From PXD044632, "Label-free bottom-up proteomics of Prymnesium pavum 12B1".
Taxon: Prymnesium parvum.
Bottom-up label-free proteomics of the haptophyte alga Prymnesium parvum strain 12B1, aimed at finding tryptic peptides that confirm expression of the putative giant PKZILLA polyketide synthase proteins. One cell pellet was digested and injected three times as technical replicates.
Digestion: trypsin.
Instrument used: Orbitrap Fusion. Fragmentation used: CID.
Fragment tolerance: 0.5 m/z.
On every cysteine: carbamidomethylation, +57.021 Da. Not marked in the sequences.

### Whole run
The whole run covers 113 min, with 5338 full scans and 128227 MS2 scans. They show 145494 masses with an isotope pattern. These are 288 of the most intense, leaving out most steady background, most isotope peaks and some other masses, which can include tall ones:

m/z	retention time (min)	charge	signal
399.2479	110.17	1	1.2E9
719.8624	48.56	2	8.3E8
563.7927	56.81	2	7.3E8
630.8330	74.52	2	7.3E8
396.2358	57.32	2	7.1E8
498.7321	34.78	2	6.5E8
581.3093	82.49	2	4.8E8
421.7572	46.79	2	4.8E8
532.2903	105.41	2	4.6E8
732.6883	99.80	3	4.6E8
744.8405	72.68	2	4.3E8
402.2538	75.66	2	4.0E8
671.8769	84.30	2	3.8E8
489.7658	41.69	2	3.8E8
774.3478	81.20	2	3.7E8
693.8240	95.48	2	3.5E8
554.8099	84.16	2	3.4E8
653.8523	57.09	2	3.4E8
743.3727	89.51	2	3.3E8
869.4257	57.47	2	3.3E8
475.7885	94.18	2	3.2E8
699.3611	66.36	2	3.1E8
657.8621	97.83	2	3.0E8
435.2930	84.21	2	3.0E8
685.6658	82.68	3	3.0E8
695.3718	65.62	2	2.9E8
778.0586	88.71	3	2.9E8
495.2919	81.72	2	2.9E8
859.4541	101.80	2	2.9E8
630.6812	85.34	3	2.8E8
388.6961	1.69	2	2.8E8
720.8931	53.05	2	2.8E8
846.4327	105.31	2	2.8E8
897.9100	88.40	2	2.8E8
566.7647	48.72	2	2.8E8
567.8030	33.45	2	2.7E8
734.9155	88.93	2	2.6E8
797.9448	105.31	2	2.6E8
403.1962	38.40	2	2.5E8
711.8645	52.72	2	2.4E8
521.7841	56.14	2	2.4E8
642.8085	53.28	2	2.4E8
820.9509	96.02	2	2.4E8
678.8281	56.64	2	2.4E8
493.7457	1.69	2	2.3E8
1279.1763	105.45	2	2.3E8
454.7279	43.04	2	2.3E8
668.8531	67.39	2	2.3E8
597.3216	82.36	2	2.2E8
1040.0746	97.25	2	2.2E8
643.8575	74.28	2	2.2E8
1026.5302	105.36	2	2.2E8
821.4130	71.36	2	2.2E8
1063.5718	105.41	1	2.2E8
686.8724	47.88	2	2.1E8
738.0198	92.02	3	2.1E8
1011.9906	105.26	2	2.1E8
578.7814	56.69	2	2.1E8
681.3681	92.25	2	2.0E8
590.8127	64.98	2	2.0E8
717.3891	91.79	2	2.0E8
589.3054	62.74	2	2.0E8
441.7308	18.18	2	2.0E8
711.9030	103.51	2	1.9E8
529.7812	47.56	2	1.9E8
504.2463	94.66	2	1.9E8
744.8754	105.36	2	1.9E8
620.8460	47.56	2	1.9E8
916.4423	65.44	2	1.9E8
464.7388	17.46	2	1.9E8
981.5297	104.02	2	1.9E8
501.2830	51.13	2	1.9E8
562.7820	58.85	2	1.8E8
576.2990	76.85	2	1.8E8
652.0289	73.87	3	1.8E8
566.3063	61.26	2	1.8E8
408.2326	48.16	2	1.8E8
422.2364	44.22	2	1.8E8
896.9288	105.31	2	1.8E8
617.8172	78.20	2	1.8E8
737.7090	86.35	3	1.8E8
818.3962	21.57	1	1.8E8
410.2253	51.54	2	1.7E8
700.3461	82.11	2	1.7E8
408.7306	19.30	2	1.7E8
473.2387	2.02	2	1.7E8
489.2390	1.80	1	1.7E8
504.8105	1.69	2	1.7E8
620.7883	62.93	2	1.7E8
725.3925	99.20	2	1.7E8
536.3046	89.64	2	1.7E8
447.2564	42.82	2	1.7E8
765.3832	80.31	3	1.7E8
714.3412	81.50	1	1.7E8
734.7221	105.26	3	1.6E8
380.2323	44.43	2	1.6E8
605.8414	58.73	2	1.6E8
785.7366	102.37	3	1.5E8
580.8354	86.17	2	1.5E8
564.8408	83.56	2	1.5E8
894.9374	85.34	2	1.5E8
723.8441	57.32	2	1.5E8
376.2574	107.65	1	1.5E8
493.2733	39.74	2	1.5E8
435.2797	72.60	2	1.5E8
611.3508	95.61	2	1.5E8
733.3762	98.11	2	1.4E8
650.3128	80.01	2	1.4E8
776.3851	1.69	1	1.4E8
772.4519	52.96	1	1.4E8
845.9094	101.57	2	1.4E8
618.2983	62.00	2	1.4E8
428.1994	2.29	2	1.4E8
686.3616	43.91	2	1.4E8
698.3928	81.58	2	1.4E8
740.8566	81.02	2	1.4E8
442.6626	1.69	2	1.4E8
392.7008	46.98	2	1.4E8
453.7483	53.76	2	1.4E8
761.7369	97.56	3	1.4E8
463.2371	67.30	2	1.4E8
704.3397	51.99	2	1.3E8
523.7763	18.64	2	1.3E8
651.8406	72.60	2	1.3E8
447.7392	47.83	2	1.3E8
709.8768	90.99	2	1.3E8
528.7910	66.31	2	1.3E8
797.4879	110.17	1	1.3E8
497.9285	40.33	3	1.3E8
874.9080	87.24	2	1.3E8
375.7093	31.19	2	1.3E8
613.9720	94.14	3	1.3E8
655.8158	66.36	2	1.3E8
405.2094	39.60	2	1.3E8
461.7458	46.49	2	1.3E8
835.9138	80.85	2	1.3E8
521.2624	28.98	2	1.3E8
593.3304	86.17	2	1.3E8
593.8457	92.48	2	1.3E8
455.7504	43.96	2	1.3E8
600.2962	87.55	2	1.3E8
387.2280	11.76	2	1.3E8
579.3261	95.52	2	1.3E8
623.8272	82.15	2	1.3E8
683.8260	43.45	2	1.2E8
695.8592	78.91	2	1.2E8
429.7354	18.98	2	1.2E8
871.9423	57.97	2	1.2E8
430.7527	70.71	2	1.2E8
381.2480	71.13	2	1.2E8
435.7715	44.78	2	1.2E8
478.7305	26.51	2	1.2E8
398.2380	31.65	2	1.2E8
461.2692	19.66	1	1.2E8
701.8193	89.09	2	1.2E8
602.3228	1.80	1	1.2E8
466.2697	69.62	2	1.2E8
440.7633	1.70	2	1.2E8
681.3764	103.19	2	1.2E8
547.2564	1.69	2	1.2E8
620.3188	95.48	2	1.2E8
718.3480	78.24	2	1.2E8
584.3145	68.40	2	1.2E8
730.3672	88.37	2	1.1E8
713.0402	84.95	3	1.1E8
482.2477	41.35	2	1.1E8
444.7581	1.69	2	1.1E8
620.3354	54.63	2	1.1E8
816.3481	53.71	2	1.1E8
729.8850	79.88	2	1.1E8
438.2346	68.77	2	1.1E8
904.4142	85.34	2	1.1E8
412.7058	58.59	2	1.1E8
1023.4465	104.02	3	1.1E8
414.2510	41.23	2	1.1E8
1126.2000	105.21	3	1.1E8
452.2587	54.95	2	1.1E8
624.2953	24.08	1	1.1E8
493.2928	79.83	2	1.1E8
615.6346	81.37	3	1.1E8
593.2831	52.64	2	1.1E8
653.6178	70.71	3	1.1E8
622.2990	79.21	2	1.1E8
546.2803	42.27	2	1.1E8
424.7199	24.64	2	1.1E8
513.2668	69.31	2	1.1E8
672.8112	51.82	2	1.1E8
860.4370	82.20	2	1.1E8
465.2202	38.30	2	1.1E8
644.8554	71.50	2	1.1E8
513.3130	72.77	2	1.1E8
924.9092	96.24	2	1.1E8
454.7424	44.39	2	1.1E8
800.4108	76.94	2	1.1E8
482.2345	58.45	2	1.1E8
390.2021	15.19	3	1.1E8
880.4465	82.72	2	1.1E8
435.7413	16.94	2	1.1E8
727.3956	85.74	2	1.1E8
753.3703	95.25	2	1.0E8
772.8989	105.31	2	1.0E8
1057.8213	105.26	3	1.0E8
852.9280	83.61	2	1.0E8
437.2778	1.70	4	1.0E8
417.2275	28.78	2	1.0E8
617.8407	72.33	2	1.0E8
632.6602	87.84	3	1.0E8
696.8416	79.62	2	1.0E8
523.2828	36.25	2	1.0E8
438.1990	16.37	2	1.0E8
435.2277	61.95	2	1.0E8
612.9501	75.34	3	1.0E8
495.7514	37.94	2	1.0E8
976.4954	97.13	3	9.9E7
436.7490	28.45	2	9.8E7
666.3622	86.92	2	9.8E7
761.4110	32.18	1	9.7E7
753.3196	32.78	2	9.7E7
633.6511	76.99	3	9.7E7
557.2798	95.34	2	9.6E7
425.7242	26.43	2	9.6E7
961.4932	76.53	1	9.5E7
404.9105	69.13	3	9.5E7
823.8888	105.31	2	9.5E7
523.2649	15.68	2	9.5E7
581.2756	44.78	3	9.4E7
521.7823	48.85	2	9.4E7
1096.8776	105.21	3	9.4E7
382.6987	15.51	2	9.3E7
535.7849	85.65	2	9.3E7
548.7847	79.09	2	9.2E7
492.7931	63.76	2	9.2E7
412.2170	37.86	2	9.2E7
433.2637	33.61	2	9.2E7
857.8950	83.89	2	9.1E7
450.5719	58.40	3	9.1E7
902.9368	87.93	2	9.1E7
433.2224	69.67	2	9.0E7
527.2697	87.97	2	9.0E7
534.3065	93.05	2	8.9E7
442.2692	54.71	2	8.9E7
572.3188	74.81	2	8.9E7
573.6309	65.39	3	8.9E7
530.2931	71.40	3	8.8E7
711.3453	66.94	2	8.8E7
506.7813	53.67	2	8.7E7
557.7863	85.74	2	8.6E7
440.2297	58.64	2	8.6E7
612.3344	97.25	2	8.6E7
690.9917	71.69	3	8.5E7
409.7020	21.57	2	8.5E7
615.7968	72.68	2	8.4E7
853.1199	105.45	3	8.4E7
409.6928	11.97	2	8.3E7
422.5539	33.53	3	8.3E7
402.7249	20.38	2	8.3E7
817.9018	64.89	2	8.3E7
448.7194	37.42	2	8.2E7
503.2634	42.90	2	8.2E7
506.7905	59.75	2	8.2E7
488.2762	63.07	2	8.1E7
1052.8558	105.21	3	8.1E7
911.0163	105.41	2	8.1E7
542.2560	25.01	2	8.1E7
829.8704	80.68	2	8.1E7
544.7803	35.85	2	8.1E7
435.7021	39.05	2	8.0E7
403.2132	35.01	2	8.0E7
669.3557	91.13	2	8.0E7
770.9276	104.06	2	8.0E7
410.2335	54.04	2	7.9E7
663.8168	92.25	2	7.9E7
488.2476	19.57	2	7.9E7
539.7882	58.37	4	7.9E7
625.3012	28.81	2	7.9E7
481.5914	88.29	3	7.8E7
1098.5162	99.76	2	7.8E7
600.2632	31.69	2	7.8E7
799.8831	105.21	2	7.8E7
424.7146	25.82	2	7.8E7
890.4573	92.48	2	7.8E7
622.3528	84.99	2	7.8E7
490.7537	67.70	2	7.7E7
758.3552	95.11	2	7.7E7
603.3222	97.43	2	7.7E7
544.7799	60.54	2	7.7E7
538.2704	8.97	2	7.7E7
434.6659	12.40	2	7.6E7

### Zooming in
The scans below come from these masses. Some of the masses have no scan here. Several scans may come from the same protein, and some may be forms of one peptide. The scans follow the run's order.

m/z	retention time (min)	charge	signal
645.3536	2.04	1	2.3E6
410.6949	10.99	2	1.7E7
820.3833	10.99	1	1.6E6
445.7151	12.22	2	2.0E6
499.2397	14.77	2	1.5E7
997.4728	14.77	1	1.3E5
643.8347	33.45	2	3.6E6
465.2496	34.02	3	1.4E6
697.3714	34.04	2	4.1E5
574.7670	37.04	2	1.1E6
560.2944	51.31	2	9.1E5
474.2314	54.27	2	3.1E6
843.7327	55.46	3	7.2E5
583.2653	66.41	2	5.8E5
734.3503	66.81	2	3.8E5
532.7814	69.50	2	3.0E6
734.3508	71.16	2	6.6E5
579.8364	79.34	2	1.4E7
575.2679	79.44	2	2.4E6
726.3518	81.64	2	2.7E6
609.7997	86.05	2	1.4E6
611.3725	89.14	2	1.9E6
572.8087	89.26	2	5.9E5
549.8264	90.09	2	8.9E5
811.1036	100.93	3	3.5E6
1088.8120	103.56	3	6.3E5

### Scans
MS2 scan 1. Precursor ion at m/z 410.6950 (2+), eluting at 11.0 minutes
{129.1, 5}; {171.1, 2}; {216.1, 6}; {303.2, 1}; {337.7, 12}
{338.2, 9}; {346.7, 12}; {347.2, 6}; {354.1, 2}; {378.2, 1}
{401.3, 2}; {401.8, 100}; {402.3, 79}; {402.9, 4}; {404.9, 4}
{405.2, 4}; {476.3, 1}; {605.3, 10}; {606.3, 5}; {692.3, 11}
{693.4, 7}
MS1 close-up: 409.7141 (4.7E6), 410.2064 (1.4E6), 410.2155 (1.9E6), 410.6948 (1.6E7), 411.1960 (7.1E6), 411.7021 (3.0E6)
Proposed peptides:
  GASPETMK	strong, 90%
Peaks accounted for: 401.8 = precursor-H2O^2+ | 346.7 = y(6)^2+ | 337.7 = y(6)-H2O^2+ | 692.3 = y(6) | 605.3 = y(5) | 693.4 = y(6) isotope | 216.1 = b(3) | 606.3 = y(5) isotope

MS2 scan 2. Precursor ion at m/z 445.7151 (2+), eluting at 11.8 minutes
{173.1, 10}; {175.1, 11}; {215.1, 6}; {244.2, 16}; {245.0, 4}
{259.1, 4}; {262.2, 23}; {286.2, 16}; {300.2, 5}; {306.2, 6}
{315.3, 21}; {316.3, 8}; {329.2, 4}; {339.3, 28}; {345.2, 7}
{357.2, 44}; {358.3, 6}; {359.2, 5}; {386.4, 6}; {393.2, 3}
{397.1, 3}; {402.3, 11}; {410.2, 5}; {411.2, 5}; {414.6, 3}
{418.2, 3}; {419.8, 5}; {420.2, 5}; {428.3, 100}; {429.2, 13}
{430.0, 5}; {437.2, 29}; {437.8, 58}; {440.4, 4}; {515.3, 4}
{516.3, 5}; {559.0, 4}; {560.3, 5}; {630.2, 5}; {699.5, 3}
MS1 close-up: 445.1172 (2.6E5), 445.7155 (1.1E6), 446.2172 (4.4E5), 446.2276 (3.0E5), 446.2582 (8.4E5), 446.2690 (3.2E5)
Proposed peptides: no peptide assigned

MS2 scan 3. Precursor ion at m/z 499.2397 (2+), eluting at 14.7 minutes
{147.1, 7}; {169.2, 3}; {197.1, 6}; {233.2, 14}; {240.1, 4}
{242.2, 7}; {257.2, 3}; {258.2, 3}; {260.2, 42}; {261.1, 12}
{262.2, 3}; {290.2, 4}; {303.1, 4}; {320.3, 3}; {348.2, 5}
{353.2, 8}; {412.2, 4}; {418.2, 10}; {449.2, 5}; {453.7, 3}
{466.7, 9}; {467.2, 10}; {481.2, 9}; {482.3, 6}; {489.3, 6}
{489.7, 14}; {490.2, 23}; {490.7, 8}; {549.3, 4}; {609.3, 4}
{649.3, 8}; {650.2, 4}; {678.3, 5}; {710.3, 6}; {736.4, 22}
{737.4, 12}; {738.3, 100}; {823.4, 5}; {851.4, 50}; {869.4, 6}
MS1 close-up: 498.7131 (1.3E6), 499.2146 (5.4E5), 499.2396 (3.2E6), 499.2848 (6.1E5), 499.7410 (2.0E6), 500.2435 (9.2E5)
Proposed peptides:
  YRECELK	very strong, 99%
Peaks accounted for: 738.3 = b(5) | 851.4 = b(6) | 260.2 = y(2) | 490.2 = precursor-H2O^2+ | 418.2 = y(6)^2+ | 147.1 = y(1) | 242.2 = y(2)-H2O | 710.3 = a(5) | 823.4 = a(6) | 678.3 = y(5) | 449.2 = b(3) | 303.1 = b(2)-NH3 | 549.3 = y(4) | 609.3 = b(4) | 320.3 = b(2)

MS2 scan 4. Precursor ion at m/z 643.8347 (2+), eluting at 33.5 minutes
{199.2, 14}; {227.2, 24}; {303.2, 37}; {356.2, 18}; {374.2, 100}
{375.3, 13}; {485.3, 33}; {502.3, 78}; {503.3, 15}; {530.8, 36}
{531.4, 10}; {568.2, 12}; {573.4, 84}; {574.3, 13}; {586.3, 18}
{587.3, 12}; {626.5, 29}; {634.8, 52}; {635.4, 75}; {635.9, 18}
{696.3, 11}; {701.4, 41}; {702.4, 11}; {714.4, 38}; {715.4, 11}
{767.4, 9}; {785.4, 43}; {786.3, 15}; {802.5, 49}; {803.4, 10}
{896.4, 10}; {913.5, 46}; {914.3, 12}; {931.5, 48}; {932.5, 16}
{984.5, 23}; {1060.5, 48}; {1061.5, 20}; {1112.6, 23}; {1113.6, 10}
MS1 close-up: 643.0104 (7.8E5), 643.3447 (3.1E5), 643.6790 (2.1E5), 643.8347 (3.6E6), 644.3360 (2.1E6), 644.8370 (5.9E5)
Proposed peptides:
  LLEETQAQAQR	very strong, 99%
Peaks accounted for: 374.2 = y(3) | 573.4 = y(5) | 502.3 = y(4) | 634.8 = precursor-H2O^2+ | 802.5 = y(7) | 1060.5 = y(9) | 931.5 = y(8) | 913.5 = b(8) | 785.4 = b(7) | 701.4 = y(6) | 714.4 = b(6) | 303.2 = y(2) | 530.8 = y(9)^2+ | 485.3 = b(4) | 227.2 = b(2) | 984.5 = b(9) | 1112.6 = b(10) | 1061.5 = y(9) isotope | 586.3 = b(5) | 356.2 = b(3) | 932.5 = y(8) isotope | 786.3 = b(7) isotope | 503.3 = y(4) isotope | 199.2 = a(2) | 375.3 = y(3) isotope | 574.3 = y(5) isotope | 568.2 = b(5)-H2O | 914.3 = b(8) isotope | 696.3 = b(6)-H2O | 715.4 = b(6) isotope | 702.4 = y(6) isotope | 1113.6 = b(10) isotope | 896.4 = b(8)-NH3 | 803.4 = y(7) isotope | 767.4 = b(7)-H2O

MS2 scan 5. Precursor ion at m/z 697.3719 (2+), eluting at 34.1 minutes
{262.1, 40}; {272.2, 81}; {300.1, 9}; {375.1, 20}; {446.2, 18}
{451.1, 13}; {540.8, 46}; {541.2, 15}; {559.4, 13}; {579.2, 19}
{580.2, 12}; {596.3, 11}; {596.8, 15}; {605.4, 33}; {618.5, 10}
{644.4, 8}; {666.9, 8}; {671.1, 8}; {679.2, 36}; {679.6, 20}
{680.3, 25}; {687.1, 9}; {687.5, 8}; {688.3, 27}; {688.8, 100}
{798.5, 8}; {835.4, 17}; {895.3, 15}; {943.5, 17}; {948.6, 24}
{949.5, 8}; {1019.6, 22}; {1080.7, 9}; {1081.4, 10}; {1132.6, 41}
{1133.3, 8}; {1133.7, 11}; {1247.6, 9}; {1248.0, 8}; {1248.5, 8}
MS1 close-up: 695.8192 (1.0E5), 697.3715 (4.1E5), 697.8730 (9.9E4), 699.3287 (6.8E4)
Proposed peptides:
  ALEHQQQIAIDK	very strong, 99%
Peaks accounted for: 688.8 = precursor-H2O^2+ | 540.8 = y(9)^2+ | 1132.6 = b(10) | 262.1 = y(2) | 605.4 = y(10)^2+ | 1019.6 = b(9) | 375.1 = y(3) | 579.2 = b(5) | 446.2 = y(4) | 835.4 = b(7) | 943.5 = y(8) | 451.1 = b(4) | 559.4 = y(5) | 596.3 = y(10)-H2O^2+ | 1247.6 = b(11) | 687.5 = y(6) | 798.5 = y(7)-NH3

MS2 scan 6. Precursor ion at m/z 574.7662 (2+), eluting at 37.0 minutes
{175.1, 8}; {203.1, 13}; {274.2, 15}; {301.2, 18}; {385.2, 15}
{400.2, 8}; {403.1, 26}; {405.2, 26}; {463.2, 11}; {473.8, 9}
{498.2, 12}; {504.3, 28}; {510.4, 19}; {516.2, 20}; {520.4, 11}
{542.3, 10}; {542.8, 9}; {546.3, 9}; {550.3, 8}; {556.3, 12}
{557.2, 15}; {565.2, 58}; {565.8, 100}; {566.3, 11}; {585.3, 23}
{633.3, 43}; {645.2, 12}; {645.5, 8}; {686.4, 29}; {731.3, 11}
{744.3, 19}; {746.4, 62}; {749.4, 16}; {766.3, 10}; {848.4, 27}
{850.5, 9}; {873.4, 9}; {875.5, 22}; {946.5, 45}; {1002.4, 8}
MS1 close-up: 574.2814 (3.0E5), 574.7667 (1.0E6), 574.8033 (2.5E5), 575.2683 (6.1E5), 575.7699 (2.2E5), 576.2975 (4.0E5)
Proposed peptides:
  SDAELEVEEK	very strong, 99%
Peaks accounted for: 565.8 = precursor-H2O^2+ | 746.4 = y(6) | 946.5 = y(8) | 633.3 = y(5) | 504.3 = y(4) | 403.1 = b(4) | 405.2 = y(3) | 875.5 = y(7) | 516.2 = b(5) | 744.3 = b(7) | 274.2 = b(3) | 385.2 = b(4)-H2O | 203.1 = b(2) | 645.2 = b(6) | 498.2 = b(5)-H2O | 473.8 = y(8)^2+ | 873.4 = b(8) | 1002.4 = b(9) | 175.1 = a(2)

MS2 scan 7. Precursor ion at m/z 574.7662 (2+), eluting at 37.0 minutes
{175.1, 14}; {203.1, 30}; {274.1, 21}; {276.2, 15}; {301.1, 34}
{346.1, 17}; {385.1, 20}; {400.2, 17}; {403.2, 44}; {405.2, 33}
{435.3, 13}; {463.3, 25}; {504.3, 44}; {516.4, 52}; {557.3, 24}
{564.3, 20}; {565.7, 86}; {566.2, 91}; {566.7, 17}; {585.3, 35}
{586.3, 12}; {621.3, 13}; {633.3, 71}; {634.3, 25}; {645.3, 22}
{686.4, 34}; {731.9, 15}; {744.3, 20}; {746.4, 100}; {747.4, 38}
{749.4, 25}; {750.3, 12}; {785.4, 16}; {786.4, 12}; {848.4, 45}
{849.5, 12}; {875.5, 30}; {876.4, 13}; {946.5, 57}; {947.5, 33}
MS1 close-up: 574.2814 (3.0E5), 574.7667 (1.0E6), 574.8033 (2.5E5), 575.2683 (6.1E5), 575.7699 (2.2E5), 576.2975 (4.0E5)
Same precursor as scan 6 and at about the same time. The peaks in common include scan 6's b(6), b(7), y(3), y(4), y(5), y(6), y(7) and y(8).
Proposed peptides:
  SDAELEVEEK	very strong, 99%
Peaks accounted for: 746.4 = y(6) | 565.7 = precursor-H2O^2+ | 633.3 = y(5) | 946.5 = y(8) | 516.4 = b(5) | 403.2 = b(4) | 504.3 = y(4) | 747.4 = y(6) isotope | 947.5 = y(8) isotope | 405.2 = y(3) | 203.1 = b(2) | 875.5 = y(7) | 634.3 = y(5) isotope | 645.3 = b(6) | 274.1 = b(3) | 385.1 = b(4)-H2O | 744.3 = b(7) | 276.2 = y(2) | 175.1 = a(2) | 876.4 = y(7) isotope

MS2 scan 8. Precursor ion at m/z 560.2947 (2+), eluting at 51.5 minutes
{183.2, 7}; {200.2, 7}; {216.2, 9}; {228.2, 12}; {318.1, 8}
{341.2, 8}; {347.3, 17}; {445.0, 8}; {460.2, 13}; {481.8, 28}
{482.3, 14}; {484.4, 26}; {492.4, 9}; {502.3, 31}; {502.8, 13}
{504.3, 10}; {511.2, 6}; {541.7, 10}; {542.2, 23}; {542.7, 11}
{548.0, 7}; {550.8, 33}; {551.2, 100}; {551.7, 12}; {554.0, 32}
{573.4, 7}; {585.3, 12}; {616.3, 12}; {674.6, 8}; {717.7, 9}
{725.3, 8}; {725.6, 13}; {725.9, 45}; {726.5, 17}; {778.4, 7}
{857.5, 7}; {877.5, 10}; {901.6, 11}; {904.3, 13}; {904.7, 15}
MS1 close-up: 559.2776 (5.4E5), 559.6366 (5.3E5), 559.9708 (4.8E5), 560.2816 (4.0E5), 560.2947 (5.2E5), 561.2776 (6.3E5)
Proposed peptides:
  TNDDTLITVK	very strong, 99%
Peaks accounted for: 551.2 = precursor-H2O^2+ | 347.3 = y(3) | 904.7 = y(8) | 460.2 = y(4) | 228.2 = y(2)-H2O | 216.2 = b(2) | 674.6 = y(6) | 573.4 = y(5) | 857.5 = b(8)-NH3

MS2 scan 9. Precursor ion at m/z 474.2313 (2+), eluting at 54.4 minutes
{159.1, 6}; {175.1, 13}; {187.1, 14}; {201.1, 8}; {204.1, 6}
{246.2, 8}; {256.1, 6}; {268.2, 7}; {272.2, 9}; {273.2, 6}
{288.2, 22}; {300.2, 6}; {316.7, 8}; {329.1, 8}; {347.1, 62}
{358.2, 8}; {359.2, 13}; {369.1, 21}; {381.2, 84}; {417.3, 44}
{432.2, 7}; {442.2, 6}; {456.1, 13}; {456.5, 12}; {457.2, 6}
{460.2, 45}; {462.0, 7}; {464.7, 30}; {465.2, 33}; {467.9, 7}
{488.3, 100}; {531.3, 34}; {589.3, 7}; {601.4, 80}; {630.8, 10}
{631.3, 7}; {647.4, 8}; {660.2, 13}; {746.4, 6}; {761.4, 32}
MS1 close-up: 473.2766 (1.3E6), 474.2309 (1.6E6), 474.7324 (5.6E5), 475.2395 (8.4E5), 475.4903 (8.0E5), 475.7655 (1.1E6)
Proposed peptides:
  DACLAELR	very strong, 99%
Peaks accounted for: 488.3 = y(4) | 381.2 = y(6)^2+ | 601.4 = y(5) | 347.1 = b(3) | 460.2 = b(4) | 417.3 = y(3) | 531.3 = b(5) | 465.2 = precursor-H2O^2+ | 761.4 = y(6) | 288.2 = y(2) | 187.1 = b(2) | 660.2 = b(6) | 175.1 = y(1) | 329.1 = b(3)-H2O | 432.2 = a(4) | 442.2 = b(4)-H2O | 159.1 = a(2)

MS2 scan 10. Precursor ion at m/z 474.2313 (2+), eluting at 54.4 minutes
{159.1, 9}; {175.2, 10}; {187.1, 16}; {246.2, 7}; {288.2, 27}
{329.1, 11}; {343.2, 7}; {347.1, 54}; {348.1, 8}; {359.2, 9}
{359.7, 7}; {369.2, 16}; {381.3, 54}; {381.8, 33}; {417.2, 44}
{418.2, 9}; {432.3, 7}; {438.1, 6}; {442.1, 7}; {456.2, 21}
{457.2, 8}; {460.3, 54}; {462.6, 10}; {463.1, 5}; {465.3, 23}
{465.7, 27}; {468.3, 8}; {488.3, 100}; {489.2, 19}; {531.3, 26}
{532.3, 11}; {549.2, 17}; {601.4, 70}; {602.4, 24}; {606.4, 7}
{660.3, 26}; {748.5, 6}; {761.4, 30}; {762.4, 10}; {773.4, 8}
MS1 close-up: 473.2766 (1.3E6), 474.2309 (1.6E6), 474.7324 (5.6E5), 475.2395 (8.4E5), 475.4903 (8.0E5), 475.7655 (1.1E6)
The same precursor as scan 9 and at about the same time. The peaks in common include that scan's b(6), y(1), y(2), y(3), y(4), y(5), y(6) and y(6)^2+.
Proposed peptides:
  DACLAELR	very strong, 99%
Peaks accounted for: 488.3 = y(4) | 601.4 = y(5) | 347.1 = b(3) | 460.3 = b(4) | 381.3 = y(6)^2+ | 417.2 = y(3) | 761.4 = y(6) | 288.2 = y(2) | 531.3 = b(5) | 660.3 = b(6) | 602.4 = y(5) isotope | 465.3 = precursor-H2O^2+ | 489.2 = y(4) isotope | 187.1 = b(2) | 329.1 = b(3)-H2O | 532.3 = b(5) isotope | 762.4 = y(6) isotope | 175.2 = y(1) | 159.1 = a(2) | 418.2 = y(3) isotope | 773.4 = b(7) | 442.1 = b(4)-H2O

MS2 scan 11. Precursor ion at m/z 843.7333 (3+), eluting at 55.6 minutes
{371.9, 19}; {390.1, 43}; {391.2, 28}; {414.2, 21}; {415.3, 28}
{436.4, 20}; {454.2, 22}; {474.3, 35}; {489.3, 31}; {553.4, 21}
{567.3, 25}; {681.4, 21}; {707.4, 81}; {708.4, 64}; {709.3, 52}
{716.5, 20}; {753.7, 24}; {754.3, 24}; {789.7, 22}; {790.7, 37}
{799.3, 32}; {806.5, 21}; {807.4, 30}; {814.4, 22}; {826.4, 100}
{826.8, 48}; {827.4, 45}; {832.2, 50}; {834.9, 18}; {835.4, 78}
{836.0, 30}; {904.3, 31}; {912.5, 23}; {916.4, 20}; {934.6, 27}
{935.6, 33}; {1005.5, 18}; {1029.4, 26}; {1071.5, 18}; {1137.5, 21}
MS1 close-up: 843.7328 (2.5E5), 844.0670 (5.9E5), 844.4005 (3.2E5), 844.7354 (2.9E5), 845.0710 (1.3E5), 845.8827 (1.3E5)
Proposed peptides:
  QQAELETTHTEQQAQVSMVSQR	strong, 90%
Peaks accounted for: 707.4 = y(6) | 390.1 = y(3) | 489.3 = y(4) | 934.6 = y(8) | 567.3 = y(10)^2+ | 1137.5 = y(20)^2+ | 681.4 = b(6)-H2O | 806.5 = y(7) | 553.4 = b(5)-NH3 | 916.4 = y(16)^2+ or y(8)-H2O | 1005.5 = y(9)

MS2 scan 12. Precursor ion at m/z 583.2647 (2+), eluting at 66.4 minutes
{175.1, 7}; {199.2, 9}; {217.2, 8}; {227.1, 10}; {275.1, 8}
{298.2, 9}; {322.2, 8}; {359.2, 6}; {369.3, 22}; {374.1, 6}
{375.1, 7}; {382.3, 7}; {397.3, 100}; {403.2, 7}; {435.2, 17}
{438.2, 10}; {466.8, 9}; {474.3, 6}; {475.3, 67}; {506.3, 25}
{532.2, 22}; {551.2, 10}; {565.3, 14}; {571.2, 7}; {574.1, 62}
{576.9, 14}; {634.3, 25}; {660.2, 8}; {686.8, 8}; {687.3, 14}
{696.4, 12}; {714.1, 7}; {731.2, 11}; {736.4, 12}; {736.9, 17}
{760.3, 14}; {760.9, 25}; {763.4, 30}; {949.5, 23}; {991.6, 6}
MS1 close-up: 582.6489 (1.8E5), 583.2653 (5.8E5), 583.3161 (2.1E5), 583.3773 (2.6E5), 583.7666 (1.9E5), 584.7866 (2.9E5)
Proposed peptides:
  SEWEQALM(+15.99)R	very strong, 99%
Peaks accounted for: 475.3 = y(7)^2+ | 574.1 = precursor-H2O^2+ | 763.4 = y(6) | 506.3 = y(4) | 634.3 = y(5) | 949.5 = y(7) | 532.2 = b(4) | 435.2 = y(3) | 731.2 = b(6) | 199.2 = b(2)-H2O | 322.2 = y(2) | 217.2 = b(2) | 660.2 = b(5) | 403.2 = b(3) | 175.1 = y(1) | 375.1 = a(3) | 382.3 = y(6)^2+ | 991.6 = b(8)

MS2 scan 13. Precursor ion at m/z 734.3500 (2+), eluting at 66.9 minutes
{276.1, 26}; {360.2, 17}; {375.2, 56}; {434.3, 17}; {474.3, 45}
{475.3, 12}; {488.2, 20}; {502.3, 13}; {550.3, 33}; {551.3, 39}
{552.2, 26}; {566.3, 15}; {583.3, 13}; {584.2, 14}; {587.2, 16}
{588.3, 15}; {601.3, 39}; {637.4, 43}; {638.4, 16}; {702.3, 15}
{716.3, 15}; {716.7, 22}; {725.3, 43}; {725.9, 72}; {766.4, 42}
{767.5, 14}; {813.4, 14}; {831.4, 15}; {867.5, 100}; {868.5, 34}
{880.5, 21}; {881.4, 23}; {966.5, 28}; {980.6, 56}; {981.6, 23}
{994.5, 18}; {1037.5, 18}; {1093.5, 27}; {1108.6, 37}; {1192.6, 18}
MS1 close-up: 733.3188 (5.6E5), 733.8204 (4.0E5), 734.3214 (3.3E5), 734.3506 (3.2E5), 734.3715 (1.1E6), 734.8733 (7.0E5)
Proposed peptides:
  VAM(+15.99)LACAGMITADK	weak, 60%
  another sequence or form	weak, 40%
Peaks accounted for: 474.3 = a(5) | 725.3 = precursor-H2O^2+ | 966.5 = y(9) | 1037.5 = y(10) | 434.3 = y(4) | 502.3 = b(5)

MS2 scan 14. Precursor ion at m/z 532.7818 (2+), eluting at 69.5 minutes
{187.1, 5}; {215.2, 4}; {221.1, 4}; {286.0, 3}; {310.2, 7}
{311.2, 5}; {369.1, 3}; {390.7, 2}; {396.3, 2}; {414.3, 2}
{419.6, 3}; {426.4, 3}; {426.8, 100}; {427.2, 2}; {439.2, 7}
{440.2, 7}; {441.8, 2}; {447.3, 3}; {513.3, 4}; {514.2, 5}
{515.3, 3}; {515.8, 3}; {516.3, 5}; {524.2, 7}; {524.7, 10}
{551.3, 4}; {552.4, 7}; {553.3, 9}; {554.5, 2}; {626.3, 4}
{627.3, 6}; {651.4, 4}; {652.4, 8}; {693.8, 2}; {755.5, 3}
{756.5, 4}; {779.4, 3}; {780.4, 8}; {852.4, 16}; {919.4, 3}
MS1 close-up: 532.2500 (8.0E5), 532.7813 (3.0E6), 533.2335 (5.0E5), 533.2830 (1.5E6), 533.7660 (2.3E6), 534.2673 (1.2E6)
Proposed peptides:
  GDLQVLEYK	very strong, 99%
Peaks accounted for: 524.7 = precursor-NH3^2+ | 439.2 = y(3) | 310.2 = y(2) | 552.4 = y(4) | 651.4 = y(5) | 626.3 = b(6) | 513.3 = b(5) | 755.5 = b(7) | 286.0 = b(3) | 779.4 = y(6) | 414.3 = b(4) | 396.3 = b(4)-H2O

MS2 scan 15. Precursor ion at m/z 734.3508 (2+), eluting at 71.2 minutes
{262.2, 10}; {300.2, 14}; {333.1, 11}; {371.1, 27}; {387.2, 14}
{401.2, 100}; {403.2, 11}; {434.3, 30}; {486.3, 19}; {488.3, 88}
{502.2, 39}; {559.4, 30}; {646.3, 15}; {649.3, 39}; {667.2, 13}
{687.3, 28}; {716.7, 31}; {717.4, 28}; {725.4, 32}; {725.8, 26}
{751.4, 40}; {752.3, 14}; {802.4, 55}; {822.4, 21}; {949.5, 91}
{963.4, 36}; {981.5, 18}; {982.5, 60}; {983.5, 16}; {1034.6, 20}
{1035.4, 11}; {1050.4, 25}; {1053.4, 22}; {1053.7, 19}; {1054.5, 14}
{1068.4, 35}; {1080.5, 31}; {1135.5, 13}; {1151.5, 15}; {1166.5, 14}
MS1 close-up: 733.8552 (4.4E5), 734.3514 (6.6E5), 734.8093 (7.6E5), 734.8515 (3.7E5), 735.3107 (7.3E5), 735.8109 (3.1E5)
Proposed peptides:
  VAMLACAGM(+15.99)ITADK	very strong, 99%
Peaks accounted for: 982.5 = y(9) | 751.4 = y(7) | 649.3 = y(12)^2+ | 725.4 = precursor-H2O^2+ | 434.3 = y(4) | 717.4 = b(7) | 1053.4 = y(10) | 822.4 = y(8) | 1034.6 = b(10) | 486.3 = b(5) | 983.5 = y(9) isotope | 646.3 = b(6) | 752.3 = y(7) isotope | 387.2 = a(4) | 1166.5 = y(11) | 1135.5 = b(11) | 333.1 = y(3) | 1035.4 = b(10) isotope | 262.2 = y(2)

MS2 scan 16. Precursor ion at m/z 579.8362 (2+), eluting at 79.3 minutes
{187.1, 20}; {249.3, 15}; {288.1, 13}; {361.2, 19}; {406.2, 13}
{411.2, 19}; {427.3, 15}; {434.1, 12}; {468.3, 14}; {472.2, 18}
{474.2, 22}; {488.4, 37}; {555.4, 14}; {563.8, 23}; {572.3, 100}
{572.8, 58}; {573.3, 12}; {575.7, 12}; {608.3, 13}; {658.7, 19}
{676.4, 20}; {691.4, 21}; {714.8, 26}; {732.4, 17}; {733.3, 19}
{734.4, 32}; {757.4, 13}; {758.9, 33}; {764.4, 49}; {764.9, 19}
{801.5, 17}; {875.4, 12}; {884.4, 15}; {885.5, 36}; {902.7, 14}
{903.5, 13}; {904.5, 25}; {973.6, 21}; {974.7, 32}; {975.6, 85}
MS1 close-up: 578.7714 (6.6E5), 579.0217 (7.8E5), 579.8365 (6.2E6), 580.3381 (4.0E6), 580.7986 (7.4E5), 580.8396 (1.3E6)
Proposed peptides: unknown

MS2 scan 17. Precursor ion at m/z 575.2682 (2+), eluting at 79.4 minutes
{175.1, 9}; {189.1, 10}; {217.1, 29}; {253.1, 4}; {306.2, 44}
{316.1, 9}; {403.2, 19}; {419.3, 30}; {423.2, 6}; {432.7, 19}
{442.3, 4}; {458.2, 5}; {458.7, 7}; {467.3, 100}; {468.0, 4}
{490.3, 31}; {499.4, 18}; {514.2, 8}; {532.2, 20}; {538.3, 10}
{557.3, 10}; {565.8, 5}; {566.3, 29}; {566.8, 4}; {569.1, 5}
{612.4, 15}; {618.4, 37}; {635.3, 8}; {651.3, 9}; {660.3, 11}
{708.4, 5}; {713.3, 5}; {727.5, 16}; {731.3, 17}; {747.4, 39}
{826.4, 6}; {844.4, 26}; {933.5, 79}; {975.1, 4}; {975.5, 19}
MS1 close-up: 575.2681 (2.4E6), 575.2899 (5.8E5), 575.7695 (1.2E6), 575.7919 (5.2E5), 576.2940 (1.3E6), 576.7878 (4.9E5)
Against scan 12, the neutral mass is about 15.99 Da lighter. The peaks in common include scan 12's b(2), b(3), b(4), b(5), b(6) and y(1). Moved by the same mass: that scan's b(8) to 975.5, y(2) to 306.2, y(3) to 419.3, y(4) to 490.3, y(5) to 618.4.
Proposed peptides:
  SEWEQALMR	very strong, 99%
Peaks accounted for: 467.3 = y(7)^2+ | 933.5 = y(7) | 306.2 = y(2) | 747.4 = y(6) | 618.4 = y(5) | 490.3 = y(4) | 419.3 = y(3) | 566.3 = precursor-H2O^2+ | 217.1 = b(2) | 844.4 = b(7) | 532.2 = b(4) | 403.2 = b(3) | 975.5 = b(8) | 731.3 = b(6) | 660.3 = b(5) | 189.1 = a(2) | 175.1 = y(1) | 514.2 = b(4)-H2O | 826.4 = b(7)-H2O | 713.3 = b(6)-H2O | 458.2 = y(7)-H2O^2+

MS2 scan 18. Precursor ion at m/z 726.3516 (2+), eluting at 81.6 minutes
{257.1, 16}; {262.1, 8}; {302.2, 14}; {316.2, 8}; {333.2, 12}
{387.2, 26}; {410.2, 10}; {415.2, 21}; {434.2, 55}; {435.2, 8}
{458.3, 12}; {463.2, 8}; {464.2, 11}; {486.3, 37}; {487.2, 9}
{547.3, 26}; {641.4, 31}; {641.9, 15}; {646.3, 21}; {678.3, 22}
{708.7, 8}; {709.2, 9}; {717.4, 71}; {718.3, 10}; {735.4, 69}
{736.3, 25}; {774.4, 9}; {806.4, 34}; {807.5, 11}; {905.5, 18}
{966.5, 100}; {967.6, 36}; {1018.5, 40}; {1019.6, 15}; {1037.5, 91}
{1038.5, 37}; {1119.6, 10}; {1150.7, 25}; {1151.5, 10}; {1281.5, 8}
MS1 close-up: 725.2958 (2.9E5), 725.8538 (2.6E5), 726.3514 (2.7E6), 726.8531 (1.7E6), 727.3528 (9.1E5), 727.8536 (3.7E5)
Against scan 15, this peptide measures about 16.00 Da lighter. The peaks in common include scan 15's b(5), b(6), y(2), y(3) and y(4). Shifted by that mass: that scan's b(10) to 1018.5, b(11) to 1119.6, y(7) to 735.4, y(8) to 806.4, y(9) to 966.5.
Proposed peptides:
  VAMLACAGMITADK	very strong, 99%
Peaks accounted for: 966.5 = y(9) | 1037.5 = y(10) | 735.4 = y(7) | 434.2 = y(4) | 1018.5 = b(10) | 1038.5 = y(10) isotope | 486.3 = b(5) | 967.6 = y(9) isotope | 806.4 = y(8) | 641.4 = y(12)^2+ | 387.2 = a(4) | 547.3 = y(5) | 1150.7 = y(11) | 736.3 = y(7) isotope | 678.3 = y(6) | 646.3 = b(6) | 415.2 = b(4) | 905.5 = b(9) | 1019.6 = b(10) isotope | 302.2 = b(3) | 333.2 = y(3) | 458.3 = a(5) | 807.5 = y(8) isotope | 1119.6 = b(11) | 1151.5 = y(11) isotope | 774.4 = b(8) | 487.2 = b(5) isotope | 435.2 = y(4) isotope | 1281.5 = y(12) | 316.2 = y(3)-NH3 | 262.1 = y(2)

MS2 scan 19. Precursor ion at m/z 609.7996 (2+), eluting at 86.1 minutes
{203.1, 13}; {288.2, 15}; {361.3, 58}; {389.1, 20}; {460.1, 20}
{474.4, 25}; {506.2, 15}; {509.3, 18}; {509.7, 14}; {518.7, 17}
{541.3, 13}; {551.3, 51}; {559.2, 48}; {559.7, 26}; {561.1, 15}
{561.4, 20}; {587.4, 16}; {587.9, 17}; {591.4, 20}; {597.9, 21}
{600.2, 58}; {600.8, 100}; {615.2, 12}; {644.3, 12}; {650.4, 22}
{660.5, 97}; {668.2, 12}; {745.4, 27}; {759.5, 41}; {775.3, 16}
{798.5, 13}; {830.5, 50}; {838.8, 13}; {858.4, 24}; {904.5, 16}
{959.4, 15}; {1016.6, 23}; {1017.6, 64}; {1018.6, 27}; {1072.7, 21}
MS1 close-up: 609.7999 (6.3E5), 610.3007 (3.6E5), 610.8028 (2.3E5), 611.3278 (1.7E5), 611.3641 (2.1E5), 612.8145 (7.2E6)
Proposed peptides:
  DSGEAVWLDVK	very strong, 99%
Peaks accounted for: 600.8 = precursor-H2O^2+ | 660.5 = y(5) | 361.3 = y(3) | 830.5 = y(7) | 559.2 = b(6) | 759.5 = y(6) | 745.4 = b(7) | 474.4 = y(4) | 858.4 = b(8) | 1016.6 = y(9) | 1072.7 = b(10) | 460.1 = b(5) | 389.1 = b(4) | 959.4 = y(8) | 541.3 = b(6)-H2O | 203.1 = b(2)

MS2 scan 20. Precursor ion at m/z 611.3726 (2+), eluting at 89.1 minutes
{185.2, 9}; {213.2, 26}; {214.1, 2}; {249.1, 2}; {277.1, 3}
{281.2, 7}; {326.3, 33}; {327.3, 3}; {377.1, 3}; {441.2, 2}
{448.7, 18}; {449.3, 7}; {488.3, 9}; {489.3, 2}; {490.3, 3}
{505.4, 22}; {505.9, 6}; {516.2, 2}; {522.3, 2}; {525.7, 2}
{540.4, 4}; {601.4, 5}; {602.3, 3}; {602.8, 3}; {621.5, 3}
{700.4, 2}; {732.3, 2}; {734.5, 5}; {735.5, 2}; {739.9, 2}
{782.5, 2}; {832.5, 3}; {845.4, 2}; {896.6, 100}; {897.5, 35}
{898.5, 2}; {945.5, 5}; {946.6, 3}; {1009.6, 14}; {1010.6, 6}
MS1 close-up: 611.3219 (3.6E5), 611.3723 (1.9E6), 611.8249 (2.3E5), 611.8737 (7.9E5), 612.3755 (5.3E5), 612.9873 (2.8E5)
Proposed peptides:
  VIIPVVLPEDK	very strong, 99%
Peaks accounted for: 896.6 = y(8) | 897.5 = y(8) isotope | 326.3 = b(3) | 213.2 = b(2) | 505.4 = y(9)^2+ or b(5)-NH3 | 448.7 = y(8)^2+ | 1009.6 = y(9) | 185.2 = a(2) | 488.3 = y(4) | 1010.6 = y(9) isotope | 734.5 = b(7) | 601.4 = y(5) | 621.5 = b(6) | 522.3 = b(5) | 735.5 = b(7) isotope | 782.5 = y(7)-NH3 | 489.3 = y(4) isotope | 700.4 = y(6)

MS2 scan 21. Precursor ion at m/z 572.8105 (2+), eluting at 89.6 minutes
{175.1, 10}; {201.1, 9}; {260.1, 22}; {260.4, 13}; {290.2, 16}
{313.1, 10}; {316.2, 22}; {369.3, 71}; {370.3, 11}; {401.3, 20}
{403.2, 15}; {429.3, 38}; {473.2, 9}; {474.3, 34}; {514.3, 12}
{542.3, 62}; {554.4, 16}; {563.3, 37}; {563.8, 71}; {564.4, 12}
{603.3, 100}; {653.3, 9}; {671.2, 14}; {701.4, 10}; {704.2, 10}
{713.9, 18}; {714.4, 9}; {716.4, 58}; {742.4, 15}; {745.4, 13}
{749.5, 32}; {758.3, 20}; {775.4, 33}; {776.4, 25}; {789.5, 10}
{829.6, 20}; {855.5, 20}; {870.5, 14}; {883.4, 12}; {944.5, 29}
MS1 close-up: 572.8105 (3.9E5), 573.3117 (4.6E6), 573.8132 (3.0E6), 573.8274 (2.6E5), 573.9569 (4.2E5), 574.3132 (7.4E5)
Proposed peptides:
  ISDLIEALDR	very strong, 99%
Peaks accounted for: 603.3 = y(5) | 563.8 = precursor-H2O^2+ | 542.3 = b(5) | 716.4 = y(6) | 429.3 = b(4) | 474.3 = y(4) | 944.5 = y(8) | 316.2 = b(3) | 401.3 = a(4) | 829.6 = y(7) | 855.5 = b(8) | 290.2 = y(2) | 742.4 = b(7) | 403.2 = y(3) | 671.2 = b(6) | 175.1 = y(1) | 201.1 = b(2) | 714.4 = a(7) | 653.3 = b(6)-H2O

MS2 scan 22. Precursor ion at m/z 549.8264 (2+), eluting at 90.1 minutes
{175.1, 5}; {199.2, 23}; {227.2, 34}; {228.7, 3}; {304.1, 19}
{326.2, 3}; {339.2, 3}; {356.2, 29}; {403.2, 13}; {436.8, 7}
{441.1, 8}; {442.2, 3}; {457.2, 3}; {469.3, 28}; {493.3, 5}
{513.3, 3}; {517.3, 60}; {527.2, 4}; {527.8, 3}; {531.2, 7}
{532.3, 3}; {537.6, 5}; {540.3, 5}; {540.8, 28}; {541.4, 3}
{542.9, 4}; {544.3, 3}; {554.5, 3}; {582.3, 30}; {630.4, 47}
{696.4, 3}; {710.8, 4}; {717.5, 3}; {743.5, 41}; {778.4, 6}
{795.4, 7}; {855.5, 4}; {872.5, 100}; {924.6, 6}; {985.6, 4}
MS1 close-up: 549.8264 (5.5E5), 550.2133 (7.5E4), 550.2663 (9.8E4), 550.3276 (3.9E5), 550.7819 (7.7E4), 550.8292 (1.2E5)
Proposed peptides:
  LLELLNVER	very strong, 99%
Peaks accounted for: 872.5 = y(7) | 517.3 = y(4) | 630.4 = y(5) | 743.5 = y(6) | 227.2 = b(2) | 582.3 = b(5) | 356.2 = b(3) | 540.8 = precursor-H2O^2+ | 469.3 = b(4) | 199.2 = a(2) | 304.1 = y(2) | 403.2 = y(3) | 436.8 = y(7)^2+ | 795.4 = b(7) | 924.6 = b(8) | 778.4 = b(7)-NH3 | 493.3 = y(8)^2+ | 175.1 = y(1) | 985.6 = y(8) | 855.5 = y(7)-NH3 | 696.4 = b(6) | 339.2 = b(3)-NH3

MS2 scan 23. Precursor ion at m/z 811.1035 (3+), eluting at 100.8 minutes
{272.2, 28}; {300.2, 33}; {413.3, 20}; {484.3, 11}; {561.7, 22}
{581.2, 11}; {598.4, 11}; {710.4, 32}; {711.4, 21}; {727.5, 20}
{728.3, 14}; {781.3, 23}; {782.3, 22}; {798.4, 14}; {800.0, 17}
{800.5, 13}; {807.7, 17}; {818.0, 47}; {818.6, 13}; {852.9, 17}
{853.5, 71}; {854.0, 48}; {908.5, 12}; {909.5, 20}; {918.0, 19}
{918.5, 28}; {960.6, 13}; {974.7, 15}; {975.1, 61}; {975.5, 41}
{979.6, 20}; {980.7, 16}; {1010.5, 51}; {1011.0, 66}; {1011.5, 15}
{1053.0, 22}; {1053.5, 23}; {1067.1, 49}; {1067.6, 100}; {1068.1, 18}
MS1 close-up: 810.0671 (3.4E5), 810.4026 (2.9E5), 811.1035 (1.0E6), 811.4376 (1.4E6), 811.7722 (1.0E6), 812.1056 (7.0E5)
Proposed peptides:
  WLLANEAPLSNSGVATPLHTLAR	strong, 90%
Peaks accounted for: 1067.6 = a(10) | 1010.5 = y(20)^2+ | 1067.1 = y(21)^2+ | 300.2 = b(2) | 710.4 = y(6) | 272.2 = a(2) | 781.3 = b(7)-NH3 | 979.6 = y(9) | 727.5 = b(6) | 413.3 = b(3) | 918.0 = b(18)^2+ or y(18)^2+ | 974.7 = y(19)^2+ | 798.4 = b(7) | 908.5 = y(8) | 484.3 = b(4) | 598.4 = b(5)

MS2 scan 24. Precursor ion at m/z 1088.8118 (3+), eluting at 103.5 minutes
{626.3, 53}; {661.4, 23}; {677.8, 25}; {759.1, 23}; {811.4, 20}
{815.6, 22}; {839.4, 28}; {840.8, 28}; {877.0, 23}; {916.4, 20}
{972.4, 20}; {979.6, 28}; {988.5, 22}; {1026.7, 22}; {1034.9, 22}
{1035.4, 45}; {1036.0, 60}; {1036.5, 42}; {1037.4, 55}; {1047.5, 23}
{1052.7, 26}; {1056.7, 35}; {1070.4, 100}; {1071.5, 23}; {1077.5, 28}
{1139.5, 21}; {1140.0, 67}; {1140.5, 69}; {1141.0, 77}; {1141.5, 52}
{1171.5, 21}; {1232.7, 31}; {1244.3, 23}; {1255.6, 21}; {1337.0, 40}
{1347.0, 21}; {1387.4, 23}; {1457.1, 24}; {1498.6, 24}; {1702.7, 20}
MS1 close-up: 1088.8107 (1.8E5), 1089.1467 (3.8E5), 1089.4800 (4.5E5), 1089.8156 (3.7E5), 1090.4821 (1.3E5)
Proposed peptides:
  RPDYEPGNFLGTSQWETDETWESYQTK	strong, 90%
Peaks accounted for: 626.3 = y(5) | 1498.6 = y(12)-H2O | 759.1 = y(12)^2+ | 1387.4 = y(11) | 1047.5 = b(18)^2+ | 661.4 = b(5) | 815.6 = b(7) | 1171.5 = y(9) | 1255.6 = b(21)^2+ | 916.4 = y(14)^2+ | 1702.7 = y(13)

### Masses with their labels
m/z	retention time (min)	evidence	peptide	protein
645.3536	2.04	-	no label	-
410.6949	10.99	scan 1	GASPETMK	Uncharacterized protein (A0AB34IJ68)
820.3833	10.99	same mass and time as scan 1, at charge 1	GASPETMK	Uncharacterized protein (A0AB34IJ68)
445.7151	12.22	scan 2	no label	-
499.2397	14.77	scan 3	YRECELK	Uncharacterized protein (A0AB34IJ68)
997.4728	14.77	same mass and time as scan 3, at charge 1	YRECELK	Uncharacterized protein (A0AB34IJ68)
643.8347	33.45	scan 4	LLEETQAQAQR	Band 7 domain-containing protein (A0AB34J5H4)
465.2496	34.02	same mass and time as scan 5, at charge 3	ALEHQQQIAIDK	Band 7 domain-containing protein (A0AB34J5H4)
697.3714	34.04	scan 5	ALEHQQQIAIDK	Band 7 domain-containing protein (A0AB34J5H4)
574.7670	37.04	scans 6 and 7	SDAELEVEEK	Band 7 domain-containing protein (A0AB34J5H4)
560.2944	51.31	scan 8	TNDDTLITVK	Band 7 domain-containing protein (A0AB34J5H4)
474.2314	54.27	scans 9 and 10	DACLAELR	TIR domain-containing protein (A0AB34IFM4)
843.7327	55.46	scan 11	QQAELETTHTEQQAQVSMVSQR	Band 7 domain-containing protein (A0AB34J5H4)
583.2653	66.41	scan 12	SEWEQALM(+15.99)R	TIR domain-containing protein (A0AB34IFM4)
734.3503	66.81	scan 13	VAM(+15.99)LACAGMITADK (uncertain)	Uncharacterized protein (A0AB34IJ68), if the peptide is right
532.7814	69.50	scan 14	GDLQVLEYK	TIR domain-containing protein (A0AB34IFM4)
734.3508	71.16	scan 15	VAMLACAGM(+15.99)ITADK	Uncharacterized protein (A0AB34IJ68)
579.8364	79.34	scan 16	no label	-
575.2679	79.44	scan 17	SEWEQALMR	TIR domain-containing protein (A0AB34IFM4)
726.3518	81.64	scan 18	VAMLACAGMITADK	Uncharacterized protein (A0AB34IJ68)
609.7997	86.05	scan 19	DSGEAVWLDVK	TIR domain-containing protein (A0AB34IFM4)
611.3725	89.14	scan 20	VIIPVVLPEDK	TIR domain-containing protein (A0AB34IFM4)
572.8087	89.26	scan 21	ISDLIEALDR	Tetratricopeptide repeat protein 21B (A0AB34J3V1)
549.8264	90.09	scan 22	LLELLNVER	Tetratricopeptide repeat protein 21B (A0AB34J3V1)
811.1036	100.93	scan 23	WLLANEAPLSNSGVATPLHTLAR	TIR domain-containing protein (A0AB34IFM4)
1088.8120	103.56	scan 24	RPDYEPGNFLGTSQWETDETWESYQTK	Uncharacterized protein (A0AB34IJ68)

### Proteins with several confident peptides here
- Scans 1, 3, 15, 18 and 24: 4 peptides of Uncharacterized protein (AB1Y20_012576, A0AB34IJ68). These scans cover residues 55-62, 64-70, 74-87 and 132-158 of its 196 residues. Scan 13 may belong here too.
- Scans 4, 5, 6, 7, 8 and 11: 5 peptides of Band 7 domain-containing protein (AB1Y20_005314, A0AB34J5H4). These scans cover residues 182-191, 292-302, 317-338, 356-367 and 370-379 of its 443 residues.
- Scans 9, 10, 12, 14, 17, 19, 20 and 23: 6 peptides of TIR domain-containing protein (AB1Y20_014232, A0AB34IFM4). These scans cover residues 4-21, 57-79, 316-326, 363-370 and 378-388 of its 429 residues.
- Scans 21 and 22: 2 peptides of Tetratricopeptide repeat protein 21B (AB1Y20_005173, A0AB34J3V1). These scans cover residues 283-292 and 1153-1161 of its 1323 residues.